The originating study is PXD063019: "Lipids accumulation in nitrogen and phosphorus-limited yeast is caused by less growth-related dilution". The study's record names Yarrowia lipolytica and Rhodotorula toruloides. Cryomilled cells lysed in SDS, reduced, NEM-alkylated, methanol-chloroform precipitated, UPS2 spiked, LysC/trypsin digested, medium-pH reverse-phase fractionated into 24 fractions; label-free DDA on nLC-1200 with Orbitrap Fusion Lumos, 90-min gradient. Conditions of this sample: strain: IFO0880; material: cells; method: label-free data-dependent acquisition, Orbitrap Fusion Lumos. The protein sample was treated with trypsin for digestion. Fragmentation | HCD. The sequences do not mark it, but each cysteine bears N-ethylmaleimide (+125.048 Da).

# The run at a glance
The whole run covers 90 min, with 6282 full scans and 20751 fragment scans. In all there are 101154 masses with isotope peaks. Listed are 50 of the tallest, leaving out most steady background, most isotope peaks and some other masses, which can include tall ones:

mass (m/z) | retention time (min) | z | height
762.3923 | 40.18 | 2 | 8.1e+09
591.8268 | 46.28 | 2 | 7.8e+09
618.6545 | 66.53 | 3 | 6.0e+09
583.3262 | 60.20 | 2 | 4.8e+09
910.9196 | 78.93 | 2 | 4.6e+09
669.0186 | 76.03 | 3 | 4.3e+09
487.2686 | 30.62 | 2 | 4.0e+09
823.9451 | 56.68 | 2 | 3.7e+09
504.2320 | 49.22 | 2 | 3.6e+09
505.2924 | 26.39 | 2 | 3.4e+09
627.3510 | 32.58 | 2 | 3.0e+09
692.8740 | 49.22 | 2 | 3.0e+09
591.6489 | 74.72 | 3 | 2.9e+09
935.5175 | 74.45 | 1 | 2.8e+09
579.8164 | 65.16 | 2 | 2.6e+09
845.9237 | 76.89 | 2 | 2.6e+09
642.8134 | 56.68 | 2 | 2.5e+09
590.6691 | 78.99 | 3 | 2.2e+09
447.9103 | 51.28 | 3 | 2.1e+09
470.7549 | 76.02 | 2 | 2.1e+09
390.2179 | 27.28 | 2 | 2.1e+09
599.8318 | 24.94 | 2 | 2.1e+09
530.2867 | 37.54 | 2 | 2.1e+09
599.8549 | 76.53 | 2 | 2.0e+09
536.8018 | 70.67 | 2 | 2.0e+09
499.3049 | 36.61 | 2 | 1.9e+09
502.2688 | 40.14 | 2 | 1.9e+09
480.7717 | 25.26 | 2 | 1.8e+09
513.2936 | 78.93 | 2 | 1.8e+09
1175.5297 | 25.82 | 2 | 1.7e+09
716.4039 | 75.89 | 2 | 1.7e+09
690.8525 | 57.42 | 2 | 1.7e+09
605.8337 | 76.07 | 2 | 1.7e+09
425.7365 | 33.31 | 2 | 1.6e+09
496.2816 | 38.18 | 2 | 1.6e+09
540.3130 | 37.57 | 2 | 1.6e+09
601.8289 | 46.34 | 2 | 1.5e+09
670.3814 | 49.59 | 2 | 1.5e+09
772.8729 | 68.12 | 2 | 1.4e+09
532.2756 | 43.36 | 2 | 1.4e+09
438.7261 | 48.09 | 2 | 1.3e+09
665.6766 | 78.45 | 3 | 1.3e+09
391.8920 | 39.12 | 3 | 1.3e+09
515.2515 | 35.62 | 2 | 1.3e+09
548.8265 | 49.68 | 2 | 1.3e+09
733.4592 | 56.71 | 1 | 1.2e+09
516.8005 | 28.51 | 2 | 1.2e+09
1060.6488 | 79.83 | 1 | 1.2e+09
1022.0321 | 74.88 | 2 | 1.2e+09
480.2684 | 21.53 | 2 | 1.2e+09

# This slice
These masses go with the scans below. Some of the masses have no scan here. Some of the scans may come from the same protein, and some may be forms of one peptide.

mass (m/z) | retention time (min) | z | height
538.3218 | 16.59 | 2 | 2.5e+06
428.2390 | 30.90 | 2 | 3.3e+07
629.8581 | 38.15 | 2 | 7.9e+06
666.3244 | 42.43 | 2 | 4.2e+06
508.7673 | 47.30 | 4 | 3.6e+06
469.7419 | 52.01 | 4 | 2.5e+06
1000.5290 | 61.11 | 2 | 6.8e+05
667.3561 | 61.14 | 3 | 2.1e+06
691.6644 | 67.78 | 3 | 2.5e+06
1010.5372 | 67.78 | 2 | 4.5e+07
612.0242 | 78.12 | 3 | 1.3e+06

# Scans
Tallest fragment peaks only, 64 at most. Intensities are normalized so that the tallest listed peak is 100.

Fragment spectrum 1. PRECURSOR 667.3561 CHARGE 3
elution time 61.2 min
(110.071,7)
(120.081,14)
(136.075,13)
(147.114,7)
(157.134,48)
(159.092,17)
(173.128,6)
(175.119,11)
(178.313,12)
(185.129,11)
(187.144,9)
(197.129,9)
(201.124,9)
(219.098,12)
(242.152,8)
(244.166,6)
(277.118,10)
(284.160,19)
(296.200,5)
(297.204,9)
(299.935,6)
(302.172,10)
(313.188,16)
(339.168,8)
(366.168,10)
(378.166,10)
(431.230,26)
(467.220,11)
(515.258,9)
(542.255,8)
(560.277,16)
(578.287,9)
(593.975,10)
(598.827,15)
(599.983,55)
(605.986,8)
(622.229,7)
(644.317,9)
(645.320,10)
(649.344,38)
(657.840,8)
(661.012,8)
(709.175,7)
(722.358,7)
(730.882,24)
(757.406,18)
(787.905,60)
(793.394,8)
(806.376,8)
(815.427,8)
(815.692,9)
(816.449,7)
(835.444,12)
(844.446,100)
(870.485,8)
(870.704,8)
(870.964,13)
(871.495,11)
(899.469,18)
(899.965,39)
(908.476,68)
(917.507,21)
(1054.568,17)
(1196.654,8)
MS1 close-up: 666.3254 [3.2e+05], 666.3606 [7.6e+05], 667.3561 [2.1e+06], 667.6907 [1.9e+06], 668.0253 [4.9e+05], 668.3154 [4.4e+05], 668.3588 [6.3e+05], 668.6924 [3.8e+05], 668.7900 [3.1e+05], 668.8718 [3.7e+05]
Assigned peaks:
m/z 175.119: y1 +R
m/z 816.449: y7
m/z 917.507: y8 +T
m/z 1054.568: y9 +H
m/z 1196.654: y11 +AA
m/z 598.827: y11++
m/z 649.344: y12++ +T
m/z 730.882: y13++ +Y
m/z 787.905: y14++ +N
m/z 844.446: y15++ +L
m/z 908.476: y16++ +Q
m/z 605.986: y16+++
m/z 185.129: b2 +AI
m/z 313.188: b3 +Q
m/z 722.358: y13-NH3++
m/z 835.444: y15-H2O++
m/z 899.469: y16-H2O++
m/z 899.965: y16-NH3++
m/z 157.134: a2
m/z 173.128: int(SL-CO)
m/z 201.124: int(SL)
m/z 242.152: int(IQ)
m/z 284.160: int(TSL-H2O)
m/z 302.172: int(TSL)
m/z 110.071: immonium H
m/z 136.075: immonium Y
Candidates:
#1 AIQLNYTAAHTSLEQAIR	99%
From: 26S proteasome non-ATPase regulatory subunit 3 (AAT19DRAFT_11805, A0A2S9ZVL0)

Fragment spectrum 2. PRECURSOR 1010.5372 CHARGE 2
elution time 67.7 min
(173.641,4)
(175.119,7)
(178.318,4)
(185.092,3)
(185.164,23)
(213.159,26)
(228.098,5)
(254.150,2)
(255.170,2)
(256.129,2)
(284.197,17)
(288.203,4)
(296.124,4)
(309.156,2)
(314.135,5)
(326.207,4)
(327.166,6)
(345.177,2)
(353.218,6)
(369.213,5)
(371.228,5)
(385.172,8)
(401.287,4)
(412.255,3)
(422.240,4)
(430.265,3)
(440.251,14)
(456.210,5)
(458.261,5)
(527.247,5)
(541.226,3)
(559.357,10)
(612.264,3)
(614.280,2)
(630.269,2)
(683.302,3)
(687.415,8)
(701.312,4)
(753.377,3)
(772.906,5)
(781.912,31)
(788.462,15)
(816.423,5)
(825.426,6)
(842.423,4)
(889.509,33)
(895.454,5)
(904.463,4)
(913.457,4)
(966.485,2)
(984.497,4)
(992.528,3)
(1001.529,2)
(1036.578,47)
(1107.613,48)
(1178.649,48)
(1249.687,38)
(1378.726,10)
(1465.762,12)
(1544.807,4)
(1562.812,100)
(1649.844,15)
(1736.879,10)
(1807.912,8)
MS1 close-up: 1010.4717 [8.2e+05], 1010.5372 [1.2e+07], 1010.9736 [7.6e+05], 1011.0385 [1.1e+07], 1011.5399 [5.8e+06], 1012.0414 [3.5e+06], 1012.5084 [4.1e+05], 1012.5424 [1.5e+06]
Assigned peaks:
m/z 175.119: y1 +R
m/z 288.203: y2 +L
m/z 401.287: y3 +L
m/z 559.357: y5 +GT
m/z 687.415: y6 +Q
m/z 788.462: y7 +T
m/z 889.509: y8 +T
m/z 1036.578: y9 +F
m/z 1107.613: y10 +A
m/z 1178.649: y11 +A
m/z 1249.687: y12 +A
m/z 1378.726: y13 +E
m/z 1465.762: y14 +S
m/z 1562.812: y15 +P
m/z 781.912: y15++
m/z 1649.844: y16 +S
m/z 825.426: y16++
m/z 1736.879: y17 +S
m/z 1807.912: y18 +A
m/z 904.463: y18++
m/z 213.159: b2 +VI
m/z 284.197: b3 +A
m/z 371.228: b4 +S
m/z 458.261: b5 +S
m/z 842.423: b9
m/z 913.457: b10 +A
m/z 984.497: b11 +A
m/z 1544.807: y15-H2O
m/z 772.906: y15-H2O++
m/z 816.423: y16-H2O++
m/z 353.218: b4-H2O
m/z 440.251: b5-H2O
m/z 753.377: b8-H2O
m/z 895.454: b10-H2O
m/z 966.485: b11-H2O
m/z 185.164: a2
m/z 430.265: a5
m/z 1001.529: p-H2O++
m/z 185.092: int(SP)
m/z 296.124: int(PSE-H2O)
m/z 314.135: int(PSE)
m/z 385.172: int(PSEA)
m/z 456.210: int(PSEAA)
m/z 527.247: int(PSEAAA)
Candidates:
#1 VIASSPSEAAAFTTQGTLLR	50%
#2 VLASSPSEAAAFTTQGTLLR	50%
These differ only by I and L, which have the same mass.
From: RHTO0S03e05864g1_1 (RHTO0S_03e05864g, A0A061AM36)

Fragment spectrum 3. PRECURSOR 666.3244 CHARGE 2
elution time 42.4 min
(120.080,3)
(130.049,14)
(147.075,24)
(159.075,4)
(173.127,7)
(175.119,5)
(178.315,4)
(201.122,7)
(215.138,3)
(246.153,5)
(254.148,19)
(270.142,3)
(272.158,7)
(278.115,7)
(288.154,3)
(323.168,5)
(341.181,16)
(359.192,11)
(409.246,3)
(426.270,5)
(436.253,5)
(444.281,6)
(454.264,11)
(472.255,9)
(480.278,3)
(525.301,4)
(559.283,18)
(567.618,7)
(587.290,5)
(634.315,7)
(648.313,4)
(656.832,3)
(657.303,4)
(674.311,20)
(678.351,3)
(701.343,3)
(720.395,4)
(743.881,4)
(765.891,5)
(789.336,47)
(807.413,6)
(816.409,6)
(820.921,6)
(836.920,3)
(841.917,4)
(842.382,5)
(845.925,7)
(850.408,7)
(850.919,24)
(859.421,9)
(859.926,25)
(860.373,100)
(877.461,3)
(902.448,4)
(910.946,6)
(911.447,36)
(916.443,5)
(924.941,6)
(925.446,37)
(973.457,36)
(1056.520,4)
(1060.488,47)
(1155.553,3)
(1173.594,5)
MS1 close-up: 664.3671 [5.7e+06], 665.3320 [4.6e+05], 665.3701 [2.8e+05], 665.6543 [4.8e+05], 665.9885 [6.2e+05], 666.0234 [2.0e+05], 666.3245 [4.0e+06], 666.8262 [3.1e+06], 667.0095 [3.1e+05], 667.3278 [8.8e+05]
Assigned peaks:
m/z 175.119: y1 +R
m/z 246.153: y2 +A
m/z 472.255: y4 +PE
m/z 559.283: y5 +S
m/z 674.311: y6 +D
m/z 789.336: y7 +D
m/z 860.373: y8 +A
m/z 973.457: y9 +L
m/z 1060.488: y10 +S
m/z 587.290: y11++ +L
m/z 159.075: b2 +AS
m/z 272.158: b3 +L
m/z 359.192: b4 +S
m/z 1155.553: y11-H2O
m/z 254.148: b3-H2O
m/z 341.181: b4-H2O
m/z 454.264: b5-H2O
m/z 525.301: b6-H2O
m/z 842.382: b9-H2O
m/z 173.127: int(SL-CO)
m/z 201.122: int(SL)
m/z 270.142: int(SLS-H2O)
m/z 288.154: int(SLS)
Candidates:
#1 ASLSLADDSPEAR	99%
From: G-patch domain-containing protein (AAT19DRAFT_10807, A0A2S9ZY14)

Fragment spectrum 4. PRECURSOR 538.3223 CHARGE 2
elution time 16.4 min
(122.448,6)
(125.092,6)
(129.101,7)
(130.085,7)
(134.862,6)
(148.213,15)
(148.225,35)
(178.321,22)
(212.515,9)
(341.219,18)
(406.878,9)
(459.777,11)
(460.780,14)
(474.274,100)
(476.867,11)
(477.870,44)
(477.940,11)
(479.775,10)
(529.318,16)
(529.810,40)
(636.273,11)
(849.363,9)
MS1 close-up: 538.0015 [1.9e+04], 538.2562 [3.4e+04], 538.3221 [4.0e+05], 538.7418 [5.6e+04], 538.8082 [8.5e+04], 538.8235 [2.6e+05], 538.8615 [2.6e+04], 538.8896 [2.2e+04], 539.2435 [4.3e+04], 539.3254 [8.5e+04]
Assigned peaks: none
Candidates: no reliable match

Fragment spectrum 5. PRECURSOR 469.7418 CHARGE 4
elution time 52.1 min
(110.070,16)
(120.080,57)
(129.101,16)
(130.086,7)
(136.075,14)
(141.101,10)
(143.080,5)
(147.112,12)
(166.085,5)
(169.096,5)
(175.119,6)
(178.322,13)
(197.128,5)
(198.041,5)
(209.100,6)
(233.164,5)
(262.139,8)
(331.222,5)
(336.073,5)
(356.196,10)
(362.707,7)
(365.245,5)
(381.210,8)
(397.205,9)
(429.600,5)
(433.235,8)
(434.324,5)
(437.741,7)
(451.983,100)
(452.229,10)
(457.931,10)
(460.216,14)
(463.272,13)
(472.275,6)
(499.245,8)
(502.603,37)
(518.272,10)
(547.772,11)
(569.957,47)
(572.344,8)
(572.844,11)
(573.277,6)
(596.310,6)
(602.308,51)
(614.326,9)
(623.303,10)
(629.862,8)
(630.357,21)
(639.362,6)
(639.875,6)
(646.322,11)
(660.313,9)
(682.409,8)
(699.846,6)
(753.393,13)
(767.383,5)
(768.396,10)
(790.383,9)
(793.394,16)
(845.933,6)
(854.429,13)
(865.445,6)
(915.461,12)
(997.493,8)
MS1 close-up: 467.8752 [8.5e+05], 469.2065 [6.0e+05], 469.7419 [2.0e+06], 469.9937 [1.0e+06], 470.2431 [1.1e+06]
Assigned peaks:
m/z 147.112: y1 +K
m/z 381.210: y3 +AY
m/z 518.272: y4 +H
m/z 646.322: y5 +Q
m/z 793.394: y6 +F
m/z 397.205: y6++
m/z 997.493: y8 +GF
m/z 499.245: y8++
m/z 547.772: y9++ +P
m/z 753.393: y13++
m/z 502.603: y13+++
m/z 854.429: y15++ +SD
m/z 569.957: y15+++
m/z 602.308: y16+++ +P
m/z 451.983: y16++++
m/z 169.096: b2 +AP
m/z 356.196: b7++
m/z 129.101: y1-H2O
m/z 130.086: y1-NH3
m/z 623.303: b6-NH3
m/z 141.101: a2
m/z 143.080: int(AA)
m/z 209.100: int(HA)
m/z 110.070: immonium H
m/z 120.080: immonium F
m/z 136.075: immonium Y
Candidates:
#1 APSDLRAAPGFFQHAYK	99%
From: 26S proteasome non-ATPase regulatory subunit 3 (AAT19DRAFT_11805, A0A2S9ZVL0)

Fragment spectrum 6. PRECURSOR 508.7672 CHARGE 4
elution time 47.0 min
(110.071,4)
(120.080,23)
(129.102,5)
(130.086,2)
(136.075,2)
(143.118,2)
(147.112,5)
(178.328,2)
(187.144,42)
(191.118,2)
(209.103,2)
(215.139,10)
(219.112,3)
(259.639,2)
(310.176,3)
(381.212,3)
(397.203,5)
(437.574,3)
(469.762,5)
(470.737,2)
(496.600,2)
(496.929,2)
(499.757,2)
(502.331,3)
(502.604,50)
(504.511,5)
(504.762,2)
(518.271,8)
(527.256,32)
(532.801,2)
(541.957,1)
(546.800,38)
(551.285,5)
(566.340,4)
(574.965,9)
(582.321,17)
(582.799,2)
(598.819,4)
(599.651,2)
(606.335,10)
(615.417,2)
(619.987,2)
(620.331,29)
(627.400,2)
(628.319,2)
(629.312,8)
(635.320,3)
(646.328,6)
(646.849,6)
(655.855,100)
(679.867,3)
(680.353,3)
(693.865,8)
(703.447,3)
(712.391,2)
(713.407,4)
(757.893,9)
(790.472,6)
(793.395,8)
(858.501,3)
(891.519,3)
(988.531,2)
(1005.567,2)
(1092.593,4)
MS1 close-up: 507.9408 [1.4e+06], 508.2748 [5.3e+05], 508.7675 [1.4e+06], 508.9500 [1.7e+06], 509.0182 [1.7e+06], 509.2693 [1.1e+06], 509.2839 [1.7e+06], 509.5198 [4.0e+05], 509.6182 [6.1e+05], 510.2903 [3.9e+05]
Relative to scan 5, the neutral mass is about 156.10 Da heavier. Shared peaks include that scan's y1, y3, y4, y5, y6, y6++ and y13+++.
Assigned peaks:
m/z 147.112: y1 +K
m/z 310.176: y2 +Y
m/z 381.212: y3 +A
m/z 518.271: y4 +H
m/z 259.639: y4++
m/z 646.328: y5 +Q
m/z 793.395: y6 +F
m/z 397.203: y6++
m/z 470.737: y7++ +F
m/z 502.604: y13+++
m/z 527.256: b5
m/z 469.762: b9++
m/z 1092.593: b11 +PG
m/z 546.800: b11++
m/z 620.331: b12++ +F
m/z 693.865: b13++ +F
m/z 757.893: b14++ +Q
m/z 551.285: b15+++ +H
m/z 574.965: b16+++ +A
m/z 629.312: b17+++ +Y
m/z 129.102: y1-H2O
m/z 130.086: y1-NH3
m/z 504.511: p-NH3++++
m/z 209.103: int(HA)
m/z 110.071: immonium H
m/z 120.080: immonium F
m/z 136.075: immonium Y
m/z 504.762: p-NH3++++ 13C
Candidates:
#1 RAPSDLRAAPGFFQHAYK	99%
From: 26S proteasome non-ATPase regulatory subunit 3 (AAT19DRAFT_11805, A0A2S9ZVL0)

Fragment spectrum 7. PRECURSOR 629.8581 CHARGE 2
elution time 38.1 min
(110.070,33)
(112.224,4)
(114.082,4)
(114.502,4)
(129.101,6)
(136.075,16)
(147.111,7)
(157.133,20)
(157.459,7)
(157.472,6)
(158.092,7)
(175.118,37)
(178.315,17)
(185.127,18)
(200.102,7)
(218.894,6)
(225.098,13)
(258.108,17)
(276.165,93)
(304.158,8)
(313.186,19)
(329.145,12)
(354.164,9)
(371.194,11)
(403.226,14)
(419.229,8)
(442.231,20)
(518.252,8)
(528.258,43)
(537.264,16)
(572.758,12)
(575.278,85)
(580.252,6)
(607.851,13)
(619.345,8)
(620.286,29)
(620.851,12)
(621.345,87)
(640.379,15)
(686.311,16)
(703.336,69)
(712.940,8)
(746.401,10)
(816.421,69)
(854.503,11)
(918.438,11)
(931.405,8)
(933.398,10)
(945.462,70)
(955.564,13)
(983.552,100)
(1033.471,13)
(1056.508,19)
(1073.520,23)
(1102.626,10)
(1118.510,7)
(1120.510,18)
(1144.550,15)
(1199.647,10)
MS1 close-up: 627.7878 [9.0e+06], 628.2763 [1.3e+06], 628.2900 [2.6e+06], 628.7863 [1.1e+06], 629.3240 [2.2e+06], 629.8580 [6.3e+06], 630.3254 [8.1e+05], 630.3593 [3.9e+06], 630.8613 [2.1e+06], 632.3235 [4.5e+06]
Assigned peaks:
m/z 175.118: y1 +R
m/z 276.165: y2 +T
m/z 619.345: y5 +TLE
m/z 1102.626: y9
m/z 640.379: b5
m/z 854.503: b7 +TL
m/z 983.552: b8 +E
m/z 158.092: y1-NH3
m/z 620.851: p-H2O++
m/z 621.345: p-NH3++
m/z 371.194: int(LQE)
Candidates:
#1 RLLQETLETR	65%
From: RHTO0S03e05864g1_1 (RHTO0S_03e05864g, A0A061AM36), if the peptide is right

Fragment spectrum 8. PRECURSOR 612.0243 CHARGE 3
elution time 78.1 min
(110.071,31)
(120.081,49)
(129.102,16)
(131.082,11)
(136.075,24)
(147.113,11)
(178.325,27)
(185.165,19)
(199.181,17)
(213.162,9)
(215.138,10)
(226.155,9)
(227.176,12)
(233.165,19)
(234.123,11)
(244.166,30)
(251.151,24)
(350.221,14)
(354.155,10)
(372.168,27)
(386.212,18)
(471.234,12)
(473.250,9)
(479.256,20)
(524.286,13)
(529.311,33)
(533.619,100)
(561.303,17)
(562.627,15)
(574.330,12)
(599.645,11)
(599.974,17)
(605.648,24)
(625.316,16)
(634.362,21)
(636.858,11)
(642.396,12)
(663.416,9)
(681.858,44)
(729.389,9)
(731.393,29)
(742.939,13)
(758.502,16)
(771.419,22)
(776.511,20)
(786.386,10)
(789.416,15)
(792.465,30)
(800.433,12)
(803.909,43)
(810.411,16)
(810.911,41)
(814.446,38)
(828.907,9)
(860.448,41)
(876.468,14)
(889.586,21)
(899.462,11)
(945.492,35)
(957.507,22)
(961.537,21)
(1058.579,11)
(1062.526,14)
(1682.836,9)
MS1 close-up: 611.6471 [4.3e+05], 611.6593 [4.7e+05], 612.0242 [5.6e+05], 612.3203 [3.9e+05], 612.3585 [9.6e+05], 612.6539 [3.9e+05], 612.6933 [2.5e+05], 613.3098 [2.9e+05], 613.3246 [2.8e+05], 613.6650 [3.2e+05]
Assigned peaks:
m/z 147.113: y1 +K
m/z 529.311: y4 +PER
m/z 642.396: y5 +I
m/z 814.446: y7 +GD
m/z 945.492: y8 +M
m/z 473.250: y8++
m/z 1058.579: y9 +L
m/z 636.858: y11++ +TL
m/z 742.939: y13++ +LV
m/z 792.465: y14++ +V
m/z 574.330: y15+++ +H
m/z 251.151: b2 +LH
m/z 350.221: b3 +V
m/z 663.416: b6 +LVT
m/z 776.511: b7 +L
m/z 889.586: b8 +L
m/z 129.102: y1-H2O
m/z 758.502: b7-H2O
m/z 110.071: immonium H
Candidates:
#1 LHVLVTLLMGDIPERK	99%
From: 26S proteasome non-ATPase regulatory subunit 3 (AAT19DRAFT_11805, A0A2S9ZVL0)

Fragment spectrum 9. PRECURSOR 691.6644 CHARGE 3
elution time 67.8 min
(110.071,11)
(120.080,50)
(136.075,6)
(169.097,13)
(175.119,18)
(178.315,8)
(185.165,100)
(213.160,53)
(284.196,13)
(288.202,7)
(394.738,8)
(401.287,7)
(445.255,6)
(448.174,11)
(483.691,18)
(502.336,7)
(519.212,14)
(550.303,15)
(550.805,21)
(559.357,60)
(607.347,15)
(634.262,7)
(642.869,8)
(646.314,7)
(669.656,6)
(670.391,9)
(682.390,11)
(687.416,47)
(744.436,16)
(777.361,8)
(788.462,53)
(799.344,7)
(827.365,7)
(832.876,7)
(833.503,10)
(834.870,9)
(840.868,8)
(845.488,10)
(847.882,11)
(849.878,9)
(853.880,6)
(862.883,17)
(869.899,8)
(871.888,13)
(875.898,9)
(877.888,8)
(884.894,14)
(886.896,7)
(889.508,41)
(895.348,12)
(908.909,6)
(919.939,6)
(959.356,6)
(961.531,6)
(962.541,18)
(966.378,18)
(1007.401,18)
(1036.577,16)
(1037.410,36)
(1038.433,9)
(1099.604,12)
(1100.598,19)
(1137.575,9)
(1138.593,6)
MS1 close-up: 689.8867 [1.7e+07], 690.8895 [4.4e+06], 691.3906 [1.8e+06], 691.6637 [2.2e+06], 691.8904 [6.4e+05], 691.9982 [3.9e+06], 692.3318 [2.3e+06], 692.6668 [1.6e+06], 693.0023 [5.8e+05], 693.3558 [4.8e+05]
Assigned peaks:
m/z 175.119: y1 +R
m/z 288.202: y2 +L
m/z 401.287: y3 +L
m/z 502.336: y4 +T
m/z 559.357: y5 +G
m/z 687.416: y6 +Q
m/z 788.462: y7 +T
m/z 394.738: y7++
m/z 889.508: y8 +T
m/z 445.255: y8++
m/z 1036.577: y9 +F
m/z 213.160: b2 +VI
m/z 284.196: b3 +A
m/z 895.348: b9
m/z 966.378: b10 +A
m/z 1037.410: b11 +A
m/z 670.391: y6-NH3
m/z 886.896: y17-NH3++
m/z 185.165: a2
m/z 120.080: immonium F
Candidates:
#1 VIASSPSEAAAFTTQGTLLR + an iron(III) ion in place of three protons (+52.911 Da) (site open)	45%
#2 VLASSPSEAAAFTTQGTLLR and an iron(III) ion in place of three protons (+52.911 Da), position not fixed by the fragments	45%
These differ only by I and L, which have the same mass.
From: RHTO0S03e05864g1_1 (RHTO0S_03e05864g, A0A061AM36)

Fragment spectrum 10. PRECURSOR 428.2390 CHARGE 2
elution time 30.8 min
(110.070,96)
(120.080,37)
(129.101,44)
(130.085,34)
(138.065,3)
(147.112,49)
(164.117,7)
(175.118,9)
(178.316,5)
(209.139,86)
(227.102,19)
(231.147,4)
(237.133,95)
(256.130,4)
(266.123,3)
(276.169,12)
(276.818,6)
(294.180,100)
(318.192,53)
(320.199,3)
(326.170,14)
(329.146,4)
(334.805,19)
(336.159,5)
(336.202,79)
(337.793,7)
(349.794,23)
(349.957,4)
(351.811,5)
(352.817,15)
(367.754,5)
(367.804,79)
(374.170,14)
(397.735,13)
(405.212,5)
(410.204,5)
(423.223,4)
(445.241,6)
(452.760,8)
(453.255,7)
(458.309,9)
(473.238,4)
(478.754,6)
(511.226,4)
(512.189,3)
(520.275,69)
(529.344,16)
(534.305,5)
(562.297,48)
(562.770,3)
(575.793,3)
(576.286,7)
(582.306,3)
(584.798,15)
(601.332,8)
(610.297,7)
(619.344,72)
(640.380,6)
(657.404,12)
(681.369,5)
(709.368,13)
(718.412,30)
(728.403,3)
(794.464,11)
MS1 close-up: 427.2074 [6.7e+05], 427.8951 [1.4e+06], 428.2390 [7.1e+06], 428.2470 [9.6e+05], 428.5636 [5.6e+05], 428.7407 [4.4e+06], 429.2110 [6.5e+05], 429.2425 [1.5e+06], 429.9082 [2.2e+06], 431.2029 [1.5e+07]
Assigned peaks:
m/z 147.112: y1 +K
m/z 294.180: y2 +F
m/z 423.223: y3 +E
m/z 520.275: y4 +P
m/z 619.344: y5 +V
m/z 718.412: y6 +V
m/z 237.133: b2 +HV
m/z 336.202: b3 +V
m/z 562.297: b5 +PE
m/z 709.368: b6 +F
m/z 129.101: y1-H2O
m/z 130.085: y1-NH3
m/z 276.169: y2-H2O
m/z 405.212: y3-H2O
m/z 601.332: y5-H2O
m/z 318.192: b3-H2O
m/z 209.139: a2
m/z 534.305: a5
m/z 681.369: a6
m/z 227.102: int(PE)
m/z 326.170: int(VPE)
m/z 374.170: int(PEF)
m/z 473.238: int(VPEF)
m/z 110.070: immonium H
m/z 120.080: immonium F
Candidates:
#1 HVVPEFK	99%
From: RHTO0S03e05864g1_1 (RHTO0S_03e05864g, A0A061AM36)

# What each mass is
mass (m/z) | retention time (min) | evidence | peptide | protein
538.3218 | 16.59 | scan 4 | not assigned | -
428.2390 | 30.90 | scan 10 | HVVPEFK | RHTO0S03e05864g1_1 (A0A061AM36)
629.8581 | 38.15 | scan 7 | RLLQETLETR (uncertain) | RHTO0S03e05864g1_1 (A0A061AM36), if the peptide is right
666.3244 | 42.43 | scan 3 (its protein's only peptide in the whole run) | ASLSLADDSPEAR | G-patch domain-containing protein (A0A2S9ZY14) (rests on one peptide)
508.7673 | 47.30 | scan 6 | RAPSDLRAAPGFFQHAYK | 26S proteasome non-ATPase regulatory subunit 3 (A0A2S9ZVL0)
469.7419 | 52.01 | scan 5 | APSDLRAAPGFFQHAYK | 26S proteasome non-ATPase regulatory subunit 3 (A0A2S9ZVL0)
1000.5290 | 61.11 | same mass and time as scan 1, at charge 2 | AIQLNYTAAHTSLEQAIR | 26S proteasome non-ATPase regulatory subunit 3 (A0A2S9ZVL0)
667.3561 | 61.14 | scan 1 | AIQLNYTAAHTSLEQAIR | 26S proteasome non-ATPase regulatory subunit 3 (A0A2S9ZVL0)
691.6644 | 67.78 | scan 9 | VIASSPSEAAAFTTQGTLLR with an iron(III) ion in place of three protons (+52.911 Da) (unlocalised) (I or L uncertain) | RHTO0S03e05864g1_1 (A0A061AM36)
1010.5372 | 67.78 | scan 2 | VIASSPSEAAAFTTQGTLLR (I or L uncertain) | RHTO0S03e05864g1_1 (A0A061AM36)
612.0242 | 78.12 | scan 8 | LHVLVTLLMGDIPERK | 26S proteasome non-ATPase regulatory subunit 3 (A0A2S9ZVL0)

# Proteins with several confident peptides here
- Scans 1, 5, 6 and 8: 4 peptides of 26S proteasome non-ATPase regulatory subunit 3 (AAT19DRAFT_11805, A0A2S9ZVL0). These scans cover residues 302-353 of its 565 residues.
- Scans 2, 9 and 10: 2 peptides of RHTO0S03e05864g1_1 (RHTO0S_03e05864g, A0A061AM36). These scans cover residues 208-227 and 496-502 of its 1078 residues. Scan 7 may belong here too.